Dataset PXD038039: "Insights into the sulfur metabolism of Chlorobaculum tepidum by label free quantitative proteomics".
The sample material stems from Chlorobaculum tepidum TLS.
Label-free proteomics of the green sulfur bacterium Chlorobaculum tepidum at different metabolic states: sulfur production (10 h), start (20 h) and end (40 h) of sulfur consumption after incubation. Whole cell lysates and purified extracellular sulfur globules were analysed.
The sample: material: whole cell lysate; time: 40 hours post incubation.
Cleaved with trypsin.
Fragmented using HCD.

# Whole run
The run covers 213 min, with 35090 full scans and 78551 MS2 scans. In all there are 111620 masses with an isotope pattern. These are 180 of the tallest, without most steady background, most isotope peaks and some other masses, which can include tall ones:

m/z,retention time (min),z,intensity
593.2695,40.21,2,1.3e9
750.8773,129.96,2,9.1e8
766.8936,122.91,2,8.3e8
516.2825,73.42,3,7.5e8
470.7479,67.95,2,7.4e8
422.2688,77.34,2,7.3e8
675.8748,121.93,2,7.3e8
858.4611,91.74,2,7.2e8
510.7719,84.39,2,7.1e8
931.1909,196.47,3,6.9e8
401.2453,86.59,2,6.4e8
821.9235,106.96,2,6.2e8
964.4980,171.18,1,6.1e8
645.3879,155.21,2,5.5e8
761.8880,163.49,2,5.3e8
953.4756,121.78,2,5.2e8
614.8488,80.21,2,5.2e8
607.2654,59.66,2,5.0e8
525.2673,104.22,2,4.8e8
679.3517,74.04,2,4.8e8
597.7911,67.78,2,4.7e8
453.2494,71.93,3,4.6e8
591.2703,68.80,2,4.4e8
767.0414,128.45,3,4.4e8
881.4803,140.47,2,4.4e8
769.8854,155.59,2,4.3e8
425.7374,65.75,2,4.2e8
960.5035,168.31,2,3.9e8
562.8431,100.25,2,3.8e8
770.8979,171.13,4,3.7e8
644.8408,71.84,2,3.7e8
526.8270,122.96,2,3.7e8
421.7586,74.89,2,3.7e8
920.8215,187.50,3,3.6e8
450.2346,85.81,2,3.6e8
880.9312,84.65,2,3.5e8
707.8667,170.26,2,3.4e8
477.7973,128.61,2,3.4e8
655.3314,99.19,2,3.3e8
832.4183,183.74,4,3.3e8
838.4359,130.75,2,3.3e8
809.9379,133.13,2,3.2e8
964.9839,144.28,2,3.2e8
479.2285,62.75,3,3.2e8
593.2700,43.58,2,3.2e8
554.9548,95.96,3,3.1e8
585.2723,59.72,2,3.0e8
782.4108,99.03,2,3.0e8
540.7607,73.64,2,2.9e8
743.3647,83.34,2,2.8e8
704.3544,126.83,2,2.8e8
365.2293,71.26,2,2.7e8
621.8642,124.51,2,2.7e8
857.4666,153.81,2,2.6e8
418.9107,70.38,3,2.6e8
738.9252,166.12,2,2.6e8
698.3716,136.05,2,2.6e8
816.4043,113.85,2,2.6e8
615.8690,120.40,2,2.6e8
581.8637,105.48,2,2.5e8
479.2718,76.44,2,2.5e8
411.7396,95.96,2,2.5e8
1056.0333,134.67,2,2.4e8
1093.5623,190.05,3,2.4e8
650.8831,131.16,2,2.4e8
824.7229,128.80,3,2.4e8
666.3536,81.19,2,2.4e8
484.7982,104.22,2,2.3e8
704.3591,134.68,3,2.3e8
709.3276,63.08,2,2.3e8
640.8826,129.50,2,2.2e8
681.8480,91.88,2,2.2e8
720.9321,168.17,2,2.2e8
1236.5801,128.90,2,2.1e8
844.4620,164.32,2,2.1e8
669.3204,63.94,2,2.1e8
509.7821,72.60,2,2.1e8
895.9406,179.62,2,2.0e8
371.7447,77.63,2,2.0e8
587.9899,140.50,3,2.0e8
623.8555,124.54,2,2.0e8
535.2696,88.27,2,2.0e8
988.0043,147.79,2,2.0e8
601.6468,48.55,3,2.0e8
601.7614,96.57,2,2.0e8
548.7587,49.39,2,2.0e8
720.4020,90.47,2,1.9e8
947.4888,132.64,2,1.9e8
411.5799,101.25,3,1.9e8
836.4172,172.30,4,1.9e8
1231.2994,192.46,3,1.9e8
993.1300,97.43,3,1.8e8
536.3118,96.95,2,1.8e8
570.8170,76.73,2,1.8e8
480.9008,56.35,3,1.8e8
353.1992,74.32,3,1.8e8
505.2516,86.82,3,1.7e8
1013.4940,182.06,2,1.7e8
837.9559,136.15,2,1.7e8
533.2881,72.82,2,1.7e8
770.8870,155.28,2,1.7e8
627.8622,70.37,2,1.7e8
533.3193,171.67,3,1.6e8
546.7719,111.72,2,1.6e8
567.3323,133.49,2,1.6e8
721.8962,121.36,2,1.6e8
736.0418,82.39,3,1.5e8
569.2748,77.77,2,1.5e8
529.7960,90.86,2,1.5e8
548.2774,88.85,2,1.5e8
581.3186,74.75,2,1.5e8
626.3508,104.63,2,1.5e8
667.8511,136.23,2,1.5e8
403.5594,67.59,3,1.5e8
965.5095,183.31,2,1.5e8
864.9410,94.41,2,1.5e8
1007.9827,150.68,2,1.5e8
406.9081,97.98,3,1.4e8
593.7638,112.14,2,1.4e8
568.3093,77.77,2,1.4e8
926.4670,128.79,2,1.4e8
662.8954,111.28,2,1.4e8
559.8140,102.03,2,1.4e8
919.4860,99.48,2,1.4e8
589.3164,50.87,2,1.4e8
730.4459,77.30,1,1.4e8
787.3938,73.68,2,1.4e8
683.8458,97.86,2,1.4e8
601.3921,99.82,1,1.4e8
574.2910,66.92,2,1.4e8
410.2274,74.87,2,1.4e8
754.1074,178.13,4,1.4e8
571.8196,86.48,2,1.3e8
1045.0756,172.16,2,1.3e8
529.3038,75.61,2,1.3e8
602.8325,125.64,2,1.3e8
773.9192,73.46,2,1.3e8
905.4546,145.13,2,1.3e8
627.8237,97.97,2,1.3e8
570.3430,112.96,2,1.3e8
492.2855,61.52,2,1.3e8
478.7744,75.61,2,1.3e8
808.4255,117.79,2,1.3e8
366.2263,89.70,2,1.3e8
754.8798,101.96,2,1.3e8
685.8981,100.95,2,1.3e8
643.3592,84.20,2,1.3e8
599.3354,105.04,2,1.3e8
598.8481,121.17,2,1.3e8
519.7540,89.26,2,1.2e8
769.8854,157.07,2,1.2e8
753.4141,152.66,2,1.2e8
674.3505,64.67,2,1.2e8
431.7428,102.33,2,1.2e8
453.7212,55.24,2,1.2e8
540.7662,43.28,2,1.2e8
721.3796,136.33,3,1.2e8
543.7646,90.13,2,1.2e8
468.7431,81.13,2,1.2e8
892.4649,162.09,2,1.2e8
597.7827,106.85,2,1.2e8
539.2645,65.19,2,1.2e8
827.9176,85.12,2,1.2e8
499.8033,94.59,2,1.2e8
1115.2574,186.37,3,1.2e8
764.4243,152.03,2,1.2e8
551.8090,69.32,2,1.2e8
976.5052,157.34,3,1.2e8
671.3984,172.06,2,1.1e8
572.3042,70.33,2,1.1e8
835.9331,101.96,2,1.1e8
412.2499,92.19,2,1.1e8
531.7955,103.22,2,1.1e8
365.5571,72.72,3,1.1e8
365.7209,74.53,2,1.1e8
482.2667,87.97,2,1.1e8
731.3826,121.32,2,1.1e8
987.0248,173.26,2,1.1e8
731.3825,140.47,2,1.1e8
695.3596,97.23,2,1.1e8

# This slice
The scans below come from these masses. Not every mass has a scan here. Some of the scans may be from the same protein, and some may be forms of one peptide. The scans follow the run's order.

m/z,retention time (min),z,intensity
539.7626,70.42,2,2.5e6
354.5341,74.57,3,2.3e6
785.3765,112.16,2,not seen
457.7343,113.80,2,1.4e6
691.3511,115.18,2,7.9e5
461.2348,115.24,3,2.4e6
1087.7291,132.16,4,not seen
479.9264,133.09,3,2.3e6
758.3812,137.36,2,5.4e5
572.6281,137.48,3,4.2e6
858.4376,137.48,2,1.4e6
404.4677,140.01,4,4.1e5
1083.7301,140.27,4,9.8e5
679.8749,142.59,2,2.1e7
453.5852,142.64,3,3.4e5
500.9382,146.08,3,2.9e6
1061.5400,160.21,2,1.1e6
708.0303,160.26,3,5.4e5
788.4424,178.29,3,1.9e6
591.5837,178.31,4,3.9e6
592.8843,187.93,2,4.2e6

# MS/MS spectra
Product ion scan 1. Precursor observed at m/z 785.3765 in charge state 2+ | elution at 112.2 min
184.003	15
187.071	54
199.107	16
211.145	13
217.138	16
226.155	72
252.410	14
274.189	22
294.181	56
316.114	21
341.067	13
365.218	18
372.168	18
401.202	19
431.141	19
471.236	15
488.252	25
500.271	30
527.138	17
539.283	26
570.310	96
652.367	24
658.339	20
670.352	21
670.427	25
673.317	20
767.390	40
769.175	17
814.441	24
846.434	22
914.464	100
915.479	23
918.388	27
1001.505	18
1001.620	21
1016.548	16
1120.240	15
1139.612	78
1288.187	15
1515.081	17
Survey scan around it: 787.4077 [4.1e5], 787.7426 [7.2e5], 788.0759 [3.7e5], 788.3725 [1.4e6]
Best match: DAEDPKFDISSAFK
Match probability: 0.99
Annotation: 294.18 y(2)+, 365.22 y(3)+, 539.28 y(5)+, 652.37 y(6)+, 767.39 y(7)+, 914.46 y(8)+, 1139.61 y(10)+, 570.31 y(10)++, 187.07 b(2)+, 316.11 b(3)+, 431.14 b(4)+, 918.39 b(8)+, 226.16 PK internal, 488.25 DPKF internal

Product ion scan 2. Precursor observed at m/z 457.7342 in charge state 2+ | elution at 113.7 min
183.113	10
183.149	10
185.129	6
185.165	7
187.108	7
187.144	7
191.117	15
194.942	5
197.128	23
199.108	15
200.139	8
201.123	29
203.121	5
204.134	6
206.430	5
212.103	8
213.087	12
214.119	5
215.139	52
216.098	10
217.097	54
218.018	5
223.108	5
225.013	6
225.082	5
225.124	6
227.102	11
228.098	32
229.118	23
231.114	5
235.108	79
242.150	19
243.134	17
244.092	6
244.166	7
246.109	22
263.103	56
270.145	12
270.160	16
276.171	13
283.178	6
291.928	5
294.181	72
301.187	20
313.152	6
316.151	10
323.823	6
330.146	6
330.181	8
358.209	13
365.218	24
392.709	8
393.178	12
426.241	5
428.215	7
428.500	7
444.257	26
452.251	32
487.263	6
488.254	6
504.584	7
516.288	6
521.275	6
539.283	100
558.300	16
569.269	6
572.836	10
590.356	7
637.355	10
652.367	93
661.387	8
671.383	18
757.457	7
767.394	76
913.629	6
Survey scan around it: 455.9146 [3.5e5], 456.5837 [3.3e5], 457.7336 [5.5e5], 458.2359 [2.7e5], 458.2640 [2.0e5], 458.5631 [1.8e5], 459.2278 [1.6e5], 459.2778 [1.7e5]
Relative to scan 1, this peptide measures about 655.28 Da lighter. Recurring here: scan 1's y(2)+, y(3)+, y(5)+, y(6)+ and y(7)+. Shifted by that mass: that scan's b(8)+ to 263.10 (b(2)+ here).
Best match: FDISSAFK
Match probability: 0.99
Annotation: 294.18 y(2)+, 365.22 y(3)+, 452.25 y(4)+, 539.28 y(5)+, 270.15 y(5)++, 652.37 y(6)+, 767.39 y(7)+, 263.10 b(2)+, 276.17 y(2)-H2O+, 521.28 y(5)-H2O+, 235.11 a(2)+, 183.11 IS-H2O internal, 201.12 IS internal, 228.10 SSA-H2O internal, 229.12 DI internal, 246.11 SSA internal, 316.15 DIS internal, 393.18 SSAF internal

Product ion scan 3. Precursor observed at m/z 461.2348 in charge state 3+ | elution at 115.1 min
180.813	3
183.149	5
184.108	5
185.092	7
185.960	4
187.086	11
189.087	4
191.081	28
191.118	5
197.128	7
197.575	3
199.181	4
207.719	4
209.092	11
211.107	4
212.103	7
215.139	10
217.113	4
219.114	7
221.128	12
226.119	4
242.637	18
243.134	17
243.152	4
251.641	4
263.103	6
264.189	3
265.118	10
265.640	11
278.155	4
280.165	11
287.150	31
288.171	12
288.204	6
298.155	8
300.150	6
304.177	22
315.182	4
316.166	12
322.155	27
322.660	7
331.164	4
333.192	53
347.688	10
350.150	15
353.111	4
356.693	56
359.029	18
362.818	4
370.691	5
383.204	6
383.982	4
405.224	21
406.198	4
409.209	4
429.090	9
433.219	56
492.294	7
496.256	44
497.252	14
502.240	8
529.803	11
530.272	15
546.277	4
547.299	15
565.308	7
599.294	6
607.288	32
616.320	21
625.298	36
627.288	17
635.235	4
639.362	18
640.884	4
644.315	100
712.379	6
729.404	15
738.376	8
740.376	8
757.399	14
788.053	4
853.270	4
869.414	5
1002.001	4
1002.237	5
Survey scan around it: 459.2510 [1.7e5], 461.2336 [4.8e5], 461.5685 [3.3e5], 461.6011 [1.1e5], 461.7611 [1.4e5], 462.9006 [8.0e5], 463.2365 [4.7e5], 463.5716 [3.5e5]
Best match: FREPNLEYWK
Match probability: 0.99
Annotation: 333.19 y(2)+, 496.26 y(3)+, 625.30 y(4)+, 738.38 y(5)+, 304.18 b(2)+, 433.22 b(3)+, 217.11 b(3)++, 530.27 b(4)+, 265.64 b(4)++, 644.32 b(5)+, 322.66 b(5)++, 757.40 b(6)+, 315.18 y(2)-H2O+, 316.17 y(2)-NH3+, 607.29 y(4)-H2O+, 287.15 b(2)-NH3+, 627.29 b(5)-NH3+, 740.38 b(6)-NH3+, 370.69 b(6)-NH3++, 869.41 b(7)-NH3+, 405.22 a(3)+, 616.32 a(5)+, 729.40 a(6)+, 184.11 PN-CO internal, 212.10 PN internal, 215.14 LE-CO internal, 243.13 LE internal, 322.16 YW-CO internal, 350.15 YW internal, 383.20 REP internal, 406.20 LEY internal

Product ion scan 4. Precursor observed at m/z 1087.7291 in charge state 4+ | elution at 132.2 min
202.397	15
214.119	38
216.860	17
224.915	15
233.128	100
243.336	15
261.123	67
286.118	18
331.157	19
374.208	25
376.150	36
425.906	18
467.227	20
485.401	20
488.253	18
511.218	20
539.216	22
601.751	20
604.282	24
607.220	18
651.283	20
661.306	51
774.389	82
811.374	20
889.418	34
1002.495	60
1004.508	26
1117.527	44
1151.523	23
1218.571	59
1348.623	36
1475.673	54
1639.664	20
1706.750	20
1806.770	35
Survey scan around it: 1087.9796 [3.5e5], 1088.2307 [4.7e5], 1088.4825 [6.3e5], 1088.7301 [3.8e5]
Best match: YDPYINVDPGTM[Oxidation]SPYQHGEVYVTDDGAETDLDLGHYER
Match probability: 0.90
Annotation: 467.23 y(3)+, 604.28 y(4)+, 661.31 y(5)+, 331.16 y(5)++, 774.39 y(6)+, 889.42 y(7)+, 1002.50 y(8)+, 1117.53 y(9)+, 1218.57 y(10)+, 1475.67 y(13)+, 1806.77 y(16)+, 376.15 b(3)+, 539.22 b(4)+, 511.22 a(4)+, 214.12 NV internal, 233.13 PY-CO internal, 261.12 PY internal, 374.21 PYI internal, 488.25 PYIN internal

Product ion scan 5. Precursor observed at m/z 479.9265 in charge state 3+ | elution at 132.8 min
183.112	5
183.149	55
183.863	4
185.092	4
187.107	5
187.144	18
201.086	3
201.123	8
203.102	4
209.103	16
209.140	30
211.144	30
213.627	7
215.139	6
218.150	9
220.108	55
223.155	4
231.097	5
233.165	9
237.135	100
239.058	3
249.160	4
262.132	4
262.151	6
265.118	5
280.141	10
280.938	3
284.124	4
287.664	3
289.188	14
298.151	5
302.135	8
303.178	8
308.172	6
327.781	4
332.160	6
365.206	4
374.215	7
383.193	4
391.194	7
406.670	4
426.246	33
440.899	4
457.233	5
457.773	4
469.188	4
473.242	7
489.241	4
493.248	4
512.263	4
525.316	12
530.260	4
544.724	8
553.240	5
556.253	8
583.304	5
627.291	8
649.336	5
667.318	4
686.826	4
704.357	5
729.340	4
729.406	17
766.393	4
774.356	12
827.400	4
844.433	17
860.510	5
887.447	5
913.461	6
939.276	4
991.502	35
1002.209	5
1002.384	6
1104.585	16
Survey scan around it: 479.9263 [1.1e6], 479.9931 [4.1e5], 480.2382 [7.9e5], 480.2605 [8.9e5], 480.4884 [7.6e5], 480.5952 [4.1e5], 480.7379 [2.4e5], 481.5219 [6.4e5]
Best match: VHPLFDGFVHAAK
Match probability: 0.99
Annotation: 218.15 y(2)+, 289.19 y(3)+, 426.25 y(4)+, 213.63 y(4)++, 525.32 y(5)+, 729.41 y(7)+, 365.21 y(7)++, 844.43 y(8)+, 991.50 y(9)+, 1104.59 y(10)+, 237.14 b(2)+, 766.39 b(7)+, 913.46 b(8)+, 457.23 b(8)++, 201.12 y(2)-NH3+, 827.40 y(8)-NH3+, 209.14 a(2)+, 183.15 PL-CO internal, 209.10 HA internal, 211.14 PL internal, 280.14 HAA internal, 308.17 VHA internal, 473.24 PLFD internal, 530.26 PLFDG internal

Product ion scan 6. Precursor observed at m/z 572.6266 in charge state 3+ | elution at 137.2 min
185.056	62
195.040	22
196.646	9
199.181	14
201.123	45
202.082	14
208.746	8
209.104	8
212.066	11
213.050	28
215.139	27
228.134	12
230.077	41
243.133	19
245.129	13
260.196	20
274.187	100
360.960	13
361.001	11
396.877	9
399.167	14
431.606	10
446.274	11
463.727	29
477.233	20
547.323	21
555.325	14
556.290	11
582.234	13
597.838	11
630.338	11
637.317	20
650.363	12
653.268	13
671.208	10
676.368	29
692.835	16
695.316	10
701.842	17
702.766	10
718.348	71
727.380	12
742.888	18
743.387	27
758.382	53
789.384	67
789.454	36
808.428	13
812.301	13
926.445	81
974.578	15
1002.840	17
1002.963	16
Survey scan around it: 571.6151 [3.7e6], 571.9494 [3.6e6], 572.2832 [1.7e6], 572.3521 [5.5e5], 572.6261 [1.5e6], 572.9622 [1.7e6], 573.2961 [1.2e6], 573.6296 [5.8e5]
Best match: SIIESFIHAGASNDVR
Match probability: 0.90
Annotation: 274.19 y(2)+, 718.35 y(7)+, 789.38 y(8)+, 926.45 y(9)+, 463.73 y(9)++, 637.32 y(12)++, 701.84 y(13)++, 758.38 y(14)++, 201.12 b(2)+, 692.84 y(13)-H2O++, 202.08 SN internal, 209.10 HA internal, 215.14 IE-CO internal, 230.08 ND internal, 243.13 IE internal, 477.23 IESF internal

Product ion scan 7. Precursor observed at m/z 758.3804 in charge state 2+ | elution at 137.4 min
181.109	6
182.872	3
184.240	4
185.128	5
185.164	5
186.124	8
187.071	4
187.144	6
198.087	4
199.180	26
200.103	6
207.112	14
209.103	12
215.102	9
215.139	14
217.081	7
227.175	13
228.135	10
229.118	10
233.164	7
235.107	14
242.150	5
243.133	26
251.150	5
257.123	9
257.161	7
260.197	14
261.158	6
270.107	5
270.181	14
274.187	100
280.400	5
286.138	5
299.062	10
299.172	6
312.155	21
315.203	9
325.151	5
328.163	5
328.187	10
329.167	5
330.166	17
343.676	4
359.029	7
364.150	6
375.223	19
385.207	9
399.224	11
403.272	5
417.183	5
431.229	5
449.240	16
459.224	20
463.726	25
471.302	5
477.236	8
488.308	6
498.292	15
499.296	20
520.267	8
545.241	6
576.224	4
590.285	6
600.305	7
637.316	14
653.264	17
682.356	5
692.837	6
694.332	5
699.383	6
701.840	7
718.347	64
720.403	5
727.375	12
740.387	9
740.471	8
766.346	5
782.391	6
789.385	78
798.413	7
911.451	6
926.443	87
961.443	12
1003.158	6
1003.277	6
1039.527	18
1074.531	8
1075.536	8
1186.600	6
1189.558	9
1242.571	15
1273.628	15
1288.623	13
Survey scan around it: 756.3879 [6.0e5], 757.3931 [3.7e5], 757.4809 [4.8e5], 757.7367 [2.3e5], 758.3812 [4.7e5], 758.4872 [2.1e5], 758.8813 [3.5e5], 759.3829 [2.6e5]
Against scan 6, the neutral mass is about 200.11 Da lighter. The peaks in common include scan 6's y(2)+, y(7)+, y(8)+, y(9)+, y(9)++, y(12)++ and y(13)++.
Best match: IESFIHAGASNDVR
Match probability: 0.99
Annotation: 274.19 y(2)+, 590.29 y(5)+, 718.35 y(7)+, 789.39 y(8)+, 926.44 y(9)+, 463.73 y(9)++, 1039.53 y(10)+, 520.27 y(10)++, 1186.60 y(11)+, 1273.63 y(12)+, 637.32 y(12)++, 701.84 y(13)++, 243.13 b(2)+, 330.17 b(3)+, 477.24 b(4)+, 727.38 b(6)+, 798.41 b(7)+, 1242.57 b(12)+, 257.16 y(2)-NH3+, 692.84 y(13)-H2O++, 312.16 b(3)-H2O+, 459.22 b(4)-H2O+, 215.14 a(2)+, 449.24 a(4)+, 699.38 a(6)+, 181.11 HA-CO internal, 200.10 AGA internal, 207.11 SF-CO internal, 209.10 HA internal, 215.10 DV internal, 217.08 ES internal, 233.16 FI-CO internal, 235.11 SF internal, 251.15 IH internal, 261.16 FI internal, 364.15 ESF internal

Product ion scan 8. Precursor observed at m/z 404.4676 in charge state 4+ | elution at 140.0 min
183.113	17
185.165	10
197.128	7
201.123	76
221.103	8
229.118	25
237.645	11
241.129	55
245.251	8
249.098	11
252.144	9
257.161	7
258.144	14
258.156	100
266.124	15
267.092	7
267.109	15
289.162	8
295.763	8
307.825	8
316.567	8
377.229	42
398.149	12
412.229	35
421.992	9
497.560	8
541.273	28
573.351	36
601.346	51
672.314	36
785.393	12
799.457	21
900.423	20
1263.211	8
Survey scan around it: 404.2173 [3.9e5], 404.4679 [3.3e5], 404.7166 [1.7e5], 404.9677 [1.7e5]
Best match: TRFPVIDLMEHQK as its M+1 isotope
Match probability: 0.99
Annotation: 412.23 y(3)+, 541.27 y(4)+, 672.31 y(5)+, 785.39 y(6)+, 900.42 y(7)+, 258.16 b(2)+, 601.35 b(5)+, 257.16 y(2)-H2O+, 258.14 y(2)-NH3+, 241.13 b(2)-NH3+, 377.23 a(3)+, 573.35 a(5)+, 197.13 PV internal, 201.12 ID-CO internal, 229.12 ID internal, 249.10 EH-H2O internal, 266.12 HQ internal, 267.11 EH internal, 398.15 MEH internal

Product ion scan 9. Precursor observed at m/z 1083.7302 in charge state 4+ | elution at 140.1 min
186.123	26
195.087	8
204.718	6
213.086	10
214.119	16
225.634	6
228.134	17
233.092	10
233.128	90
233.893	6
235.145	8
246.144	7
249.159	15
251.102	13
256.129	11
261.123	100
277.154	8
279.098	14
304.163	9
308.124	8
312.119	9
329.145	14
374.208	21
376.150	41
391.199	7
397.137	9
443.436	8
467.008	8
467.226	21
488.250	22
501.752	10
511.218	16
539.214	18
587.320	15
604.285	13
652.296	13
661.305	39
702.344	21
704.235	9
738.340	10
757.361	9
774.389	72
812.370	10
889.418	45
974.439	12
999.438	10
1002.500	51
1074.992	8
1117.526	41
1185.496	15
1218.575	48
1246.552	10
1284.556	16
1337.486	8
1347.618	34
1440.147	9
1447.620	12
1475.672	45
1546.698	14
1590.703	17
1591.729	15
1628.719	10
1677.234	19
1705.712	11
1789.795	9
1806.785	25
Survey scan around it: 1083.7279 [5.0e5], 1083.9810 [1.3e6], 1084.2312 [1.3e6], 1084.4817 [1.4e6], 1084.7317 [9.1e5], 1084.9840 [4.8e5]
Compared with scan 4, the neutral mass is about 16.00 Da lighter. Recurring here: that scan's y(5)+, y(6)+, y(7)+, y(8)+, y(9)+, y(10)+, y(13)+ and y(16)+.
Best match: YDPYINVDPGTMSPYQHGEVYVTDDGAETDLDLGHYER
Match probability: 0.99
Annotation: 304.16 y(2)+, 467.23 y(3)+, 604.29 y(4)+, 661.31 y(5)+, 774.39 y(6)+, 889.42 y(7)+, 1002.50 y(8)+, 501.75 y(8)++, 1117.53 y(9)+, 1218.58 y(10)+, 1347.62 y(11)+, 1475.67 y(13)+, 738.34 y(13)++, 1590.70 y(14)+, 1806.79 y(16)+, 1440.15 y(25)++, 279.10 b(2)+, 376.15 b(3)+, 539.21 b(4)+, 652.30 b(5)+, 757.36 y(6)-NH3+, 251.10 a(2)+, 511.22 a(4)+, 186.12 NV-CO internal, 195.09 HG internal, 213.09 DP internal, 214.12 NV internal, 228.13 IN internal, 233.13 PY-CO internal, 249.16 YI-CO internal, 256.13 PGT internal, 261.12 PY internal, 277.15 YI internal, 329.15 NVD internal, 374.21 PYI internal, 391.20 YIN internal, 488.25 PYIN internal, 587.32 PYINV internal, 702.34 PYINVD internal

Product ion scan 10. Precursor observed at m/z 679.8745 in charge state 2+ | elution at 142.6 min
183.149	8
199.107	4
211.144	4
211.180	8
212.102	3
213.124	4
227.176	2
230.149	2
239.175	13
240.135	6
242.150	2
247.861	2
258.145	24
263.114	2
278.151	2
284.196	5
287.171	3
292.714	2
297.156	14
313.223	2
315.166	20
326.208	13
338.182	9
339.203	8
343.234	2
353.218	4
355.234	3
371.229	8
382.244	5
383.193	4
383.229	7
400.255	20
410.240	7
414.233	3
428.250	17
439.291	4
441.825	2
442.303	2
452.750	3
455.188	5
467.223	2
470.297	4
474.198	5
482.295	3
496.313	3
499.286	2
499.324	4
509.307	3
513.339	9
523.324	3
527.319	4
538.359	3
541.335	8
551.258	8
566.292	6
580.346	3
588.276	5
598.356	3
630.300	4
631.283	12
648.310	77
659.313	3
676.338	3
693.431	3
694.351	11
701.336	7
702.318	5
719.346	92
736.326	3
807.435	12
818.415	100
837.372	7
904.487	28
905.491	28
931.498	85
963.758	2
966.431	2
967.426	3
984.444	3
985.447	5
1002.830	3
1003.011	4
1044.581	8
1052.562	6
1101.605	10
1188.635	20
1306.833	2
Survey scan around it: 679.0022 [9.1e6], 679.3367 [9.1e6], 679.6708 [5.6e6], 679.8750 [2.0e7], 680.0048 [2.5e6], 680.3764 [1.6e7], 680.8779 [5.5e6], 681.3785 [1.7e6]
Best match: GISGLLVAPGFGDR
Match probability: 0.99
Annotation: 551.26 y(5)+, 648.31 y(6)+, 719.35 y(7)+, 818.42 y(8)+, 931.50 y(9)+, 1044.58 y(10)+, 1101.61 y(11)+, 1188.64 y(12)+, 258.15 b(3)+, 315.17 b(4)+, 428.25 b(5)+, 541.34 b(6)+, 630.30 y(6)-H2O+, 631.28 y(6)-NH3+, 701.34 y(7)-H2O+, 702.32 y(7)-NH3+, 240.14 b(3)-H2O+, 297.16 b(4)-H2O+, 410.24 b(5)-H2O+, 523.32 b(6)-H2O+, 693.43 b(8)-H2O+, 230.15 a(3)+, 287.17 a(4)+, 400.26 a(5)+, 513.34 a(6)+, 227.18 LL internal, 284.20 GLL internal, 371.23 ISGL internal, 474.20 PGFGD internal
Probable co-eluting peptide: TPPSPNQDFFPLQVEYR (3+), giving 199.11 b(2)+, 338.18 y(2)+, 383.19 b(4)+, 467.22 y(3)+, 566.29 y(4)+, 694.35 y(5)+, 807.44 y(6)+, 837.37 b(8)+, 904.49 y(7)+, 984.44 b(9)+

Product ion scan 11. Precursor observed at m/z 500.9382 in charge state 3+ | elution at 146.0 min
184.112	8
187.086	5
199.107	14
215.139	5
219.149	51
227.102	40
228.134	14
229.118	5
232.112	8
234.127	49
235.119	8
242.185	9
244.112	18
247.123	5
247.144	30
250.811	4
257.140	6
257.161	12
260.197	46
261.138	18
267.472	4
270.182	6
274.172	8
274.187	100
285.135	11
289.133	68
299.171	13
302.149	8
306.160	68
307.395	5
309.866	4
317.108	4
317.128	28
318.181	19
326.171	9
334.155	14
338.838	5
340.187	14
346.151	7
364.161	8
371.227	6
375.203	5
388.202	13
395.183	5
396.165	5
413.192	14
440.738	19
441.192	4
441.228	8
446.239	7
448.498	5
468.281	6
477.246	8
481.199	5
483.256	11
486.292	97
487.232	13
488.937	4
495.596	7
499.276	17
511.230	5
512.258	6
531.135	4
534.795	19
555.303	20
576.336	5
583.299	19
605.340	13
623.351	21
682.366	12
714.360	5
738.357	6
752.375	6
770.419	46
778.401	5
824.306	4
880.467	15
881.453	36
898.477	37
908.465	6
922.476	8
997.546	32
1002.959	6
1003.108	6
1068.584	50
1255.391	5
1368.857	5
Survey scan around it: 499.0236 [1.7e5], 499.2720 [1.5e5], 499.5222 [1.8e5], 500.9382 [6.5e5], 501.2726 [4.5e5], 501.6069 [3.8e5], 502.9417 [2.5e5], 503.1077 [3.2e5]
Best match: WFVAVQFHPELK
Match probability: 0.99
Annotation: 260.20 y(2)+, 486.29 y(4)+, 623.35 y(5)+, 770.42 y(6)+, 898.48 y(7)+, 997.55 y(8)+, 499.28 y(8)++, 1068.58 y(9)+, 534.80 y(9)++, 334.16 b(2)+, 242.19 y(2)-H2O+, 371.23 y(3)-H2O+, 468.28 y(4)-H2O+, 605.34 y(5)-H2O+, 880.47 y(7)-H2O+, 881.45 y(7)-NH3+, 440.74 y(7)-H2O++, 441.23 y(7)-NH3++, 714.36 b(6)-NH3+, 306.16 a(2)+, 270.18 VAV internal, 299.17 AVQ internal, 318.18 FVA internal, 340.19 PEL internal, 346.15 HPE-H2O internal, 364.16 HPE internal, 375.20 VQF internal, 413.19 QFH internal, 446.24 AVQF internal, 477.25 HPEL internal, 511.23 FHPE internal, 512.26 VQFH internal

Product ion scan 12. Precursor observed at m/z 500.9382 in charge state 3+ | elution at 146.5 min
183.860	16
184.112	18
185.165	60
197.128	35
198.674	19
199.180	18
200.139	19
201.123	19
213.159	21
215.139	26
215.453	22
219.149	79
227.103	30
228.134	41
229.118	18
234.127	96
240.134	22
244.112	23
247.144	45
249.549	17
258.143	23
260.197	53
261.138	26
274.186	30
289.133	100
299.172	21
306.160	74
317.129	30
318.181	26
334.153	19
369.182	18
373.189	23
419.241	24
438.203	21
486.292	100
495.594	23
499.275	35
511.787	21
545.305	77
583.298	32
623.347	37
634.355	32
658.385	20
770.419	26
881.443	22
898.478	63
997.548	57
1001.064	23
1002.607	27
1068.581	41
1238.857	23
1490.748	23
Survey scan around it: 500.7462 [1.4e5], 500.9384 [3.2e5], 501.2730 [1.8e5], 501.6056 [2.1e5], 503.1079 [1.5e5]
The same precursor as scan 11. Recurring here: that scan's y(2)+, y(4)+, y(5)+, y(6)+, y(7)+, y(8)+, y(8)++ and y(9)+.
Best match: WFVAVQFHPELK
Match probability: 0.99
Annotation: 260.20 y(2)+, 486.29 y(4)+, 623.35 y(5)+, 770.42 y(6)+, 898.48 y(7)+, 997.55 y(8)+, 499.28 y(8)++, 1068.58 y(9)+, 334.15 b(2)+, 881.44 y(7)-NH3+, 306.16 a(2)+, 299.17 AVQ internal, 318.18 FVA internal

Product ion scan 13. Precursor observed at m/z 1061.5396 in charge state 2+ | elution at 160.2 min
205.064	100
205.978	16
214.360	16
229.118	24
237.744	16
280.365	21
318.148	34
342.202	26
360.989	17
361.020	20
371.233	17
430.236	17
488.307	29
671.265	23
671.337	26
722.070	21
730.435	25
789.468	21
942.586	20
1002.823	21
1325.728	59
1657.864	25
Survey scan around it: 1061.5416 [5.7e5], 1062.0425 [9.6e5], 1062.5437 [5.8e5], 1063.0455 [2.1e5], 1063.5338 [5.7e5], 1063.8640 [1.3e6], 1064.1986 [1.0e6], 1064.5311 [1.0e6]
Best match: GM[Oxidation]IFSGTSPNGDLVEIVELK
Match probability: 0.90
Annotation: 488.31 y(4)+, 730.44 y(6)+, 942.59 y(8)+, 1325.73 y(12)+, 1657.86 y(16)+, 205.06 b(2)+, 318.15 b(3)+, 371.23 y(3)-H2O+, 229.12 DL internal, 342.20 LVE internal

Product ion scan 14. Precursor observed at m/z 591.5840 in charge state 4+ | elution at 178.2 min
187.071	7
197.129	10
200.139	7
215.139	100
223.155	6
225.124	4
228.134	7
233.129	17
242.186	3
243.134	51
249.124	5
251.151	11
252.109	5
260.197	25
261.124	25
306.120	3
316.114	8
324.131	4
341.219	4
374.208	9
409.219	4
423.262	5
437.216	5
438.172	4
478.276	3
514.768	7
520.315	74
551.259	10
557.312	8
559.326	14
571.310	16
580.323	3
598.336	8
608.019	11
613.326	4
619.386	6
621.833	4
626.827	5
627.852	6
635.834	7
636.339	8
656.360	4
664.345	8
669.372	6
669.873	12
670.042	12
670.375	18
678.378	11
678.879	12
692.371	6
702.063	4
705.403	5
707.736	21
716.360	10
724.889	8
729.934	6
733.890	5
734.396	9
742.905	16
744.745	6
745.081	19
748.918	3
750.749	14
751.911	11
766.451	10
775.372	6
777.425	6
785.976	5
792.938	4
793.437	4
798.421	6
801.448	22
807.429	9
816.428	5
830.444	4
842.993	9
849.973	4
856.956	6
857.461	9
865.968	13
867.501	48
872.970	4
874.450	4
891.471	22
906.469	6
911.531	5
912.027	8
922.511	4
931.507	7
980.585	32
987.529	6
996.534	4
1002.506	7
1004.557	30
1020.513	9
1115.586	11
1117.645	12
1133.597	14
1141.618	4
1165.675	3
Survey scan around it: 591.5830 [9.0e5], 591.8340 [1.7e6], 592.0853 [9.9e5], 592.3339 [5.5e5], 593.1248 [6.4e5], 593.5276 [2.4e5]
Best match: LELGEHNLLNIHLTFVPYIK
Match probability: 0.98
Annotation: 260.20 y(2)+, 423.26 y(3)+, 520.32 y(4)+, 619.39 y(5)+, 766.45 y(6)+, 867.50 y(7)+, 980.59 y(8)+, 1117.65 y(9)+, 559.33 y(9)++, 785.98 y(13)++, 842.99 y(14)++, 911.53 y(15)++, 608.02 y(15)+++, 1004.56 y(17)++, 670.04 y(17)+++, 707.74 y(18)+++, 750.75 y(19)+++, 243.13 b(2)+, 906.47 b(8)+, 1133.60 b(10)+, 692.37 b(12)++, 748.92 b(13)++, 872.97 b(15)++, 922.51 b(16)++, 242.19 y(2)-H2O+, 225.12 b(2)-H2O+, 775.37 b(7)-H2O+, 1115.59 b(10)-H2O+, 215.14 a(2)+, 187.07 GE internal, 197.13 VP internal, 200.14 NL-CO internal, 223.16 IH-CO internal, 228.13 NL internal, 233.13 PY-CO internal, 249.12 TF internal, 251.15 IH internal, 252.11 HN internal, 261.12 PY internal, 306.12 GEH-H2O internal, 324.13 GEH internal, 341.22 NLL internal, 374.21 PYI internal, 437.22 LGEH internal, 438.17 GEHN internal, 478.28 HNLL internal, 670.38 y(17)+++ iso1, 912.03 y(15)++ iso1

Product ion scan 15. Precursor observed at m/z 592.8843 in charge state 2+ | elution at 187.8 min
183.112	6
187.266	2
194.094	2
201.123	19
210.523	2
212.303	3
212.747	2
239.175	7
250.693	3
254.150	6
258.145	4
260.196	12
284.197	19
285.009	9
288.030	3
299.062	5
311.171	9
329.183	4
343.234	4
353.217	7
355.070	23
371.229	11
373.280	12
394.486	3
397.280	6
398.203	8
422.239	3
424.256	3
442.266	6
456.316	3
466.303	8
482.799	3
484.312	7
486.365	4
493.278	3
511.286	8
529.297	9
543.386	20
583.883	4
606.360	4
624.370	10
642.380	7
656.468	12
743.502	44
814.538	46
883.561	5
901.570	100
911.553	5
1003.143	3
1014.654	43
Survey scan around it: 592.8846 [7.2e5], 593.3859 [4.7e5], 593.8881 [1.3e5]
Best match: GILSASLGLLLK
Match probability: 0.99
Annotation: 260.20 y(2)+, 373.28 y(3)+, 486.37 y(4)+, 543.39 y(5)+, 656.47 y(6)+, 743.50 y(7)+, 814.54 y(8)+, 901.57 y(9)+, 1014.65 y(10)+, 284.20 b(3)+, 371.23 b(4)+, 442.27 b(5)+, 529.30 b(6)+, 642.38 b(7)+, 883.56 y(9)-H2O+, 353.22 b(4)-H2O+, 424.26 b(5)-H2O+, 511.29 b(6)-H2O+, 624.37 b(7)-H2O+, 343.23 a(4)+, 583.88 precursor-H2O++, 183.11 LS-H2O internal, 201.12 LS internal, 258.15 SLG internal, 329.18 ASLG internal, 397.28 LGLL internal

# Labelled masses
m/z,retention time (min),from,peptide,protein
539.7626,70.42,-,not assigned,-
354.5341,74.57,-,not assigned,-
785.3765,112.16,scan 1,DAEDPKFDISSAFK,pyrG
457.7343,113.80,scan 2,FDISSAFK,pyrG
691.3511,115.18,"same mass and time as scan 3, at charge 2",FREPNLEYWK,pyrG
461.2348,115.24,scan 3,FREPNLEYWK,pyrG
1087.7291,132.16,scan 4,YDPYINVDPGTM[Oxidation]SPYQHGEVYVTDDGAETDLDLGHYER,pyrG
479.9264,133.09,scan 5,VHPLFDGFVHAAK,pyrG
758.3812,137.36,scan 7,IESFIHAGASNDVR,pyrG
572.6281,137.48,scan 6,SIIESFIHAGASNDVR,pyrG
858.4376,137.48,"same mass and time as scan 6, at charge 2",SIIESFIHAGASNDVR,pyrG
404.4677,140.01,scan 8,TRFPVIDLMEHQK as its M+1 isotope,pyrG
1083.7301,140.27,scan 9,YDPYINVDPGTMSPYQHGEVYVTDDGAETDLDLGHYER,pyrG
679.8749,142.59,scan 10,GISGLLVAPGFGDR,pyrG
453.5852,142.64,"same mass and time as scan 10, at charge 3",GISGLLVAPGFGDR,pyrG
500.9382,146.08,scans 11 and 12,WFVAVQFHPELK,pyrG
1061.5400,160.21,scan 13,GM[Oxidation]IFSGTSPNGDLVEIVELK,pyrG
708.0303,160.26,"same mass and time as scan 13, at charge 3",GM[Oxidation]IFSGTSPNGDLVEIVELK,pyrG
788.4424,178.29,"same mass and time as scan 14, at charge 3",LELGEHNLLNIHLTFVPYIK,pyrG
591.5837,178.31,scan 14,LELGEHNLLNIHLTFVPYIK,pyrG
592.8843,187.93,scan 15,GILSASLGLLLK,pyrG

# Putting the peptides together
- Scans 1, 2, 3, 4, 5, 6, 7, 8, 9, 10, 11, 12, 13, 14 and 15: 13 peptides of CTP synthase (pyrG, P59040). These scans cover residues 23-34, 45-82, 168-187, 275-284, 315-330, 340-367, 419-431, 486-505, 509-520 and 526-538 of its 565 residues.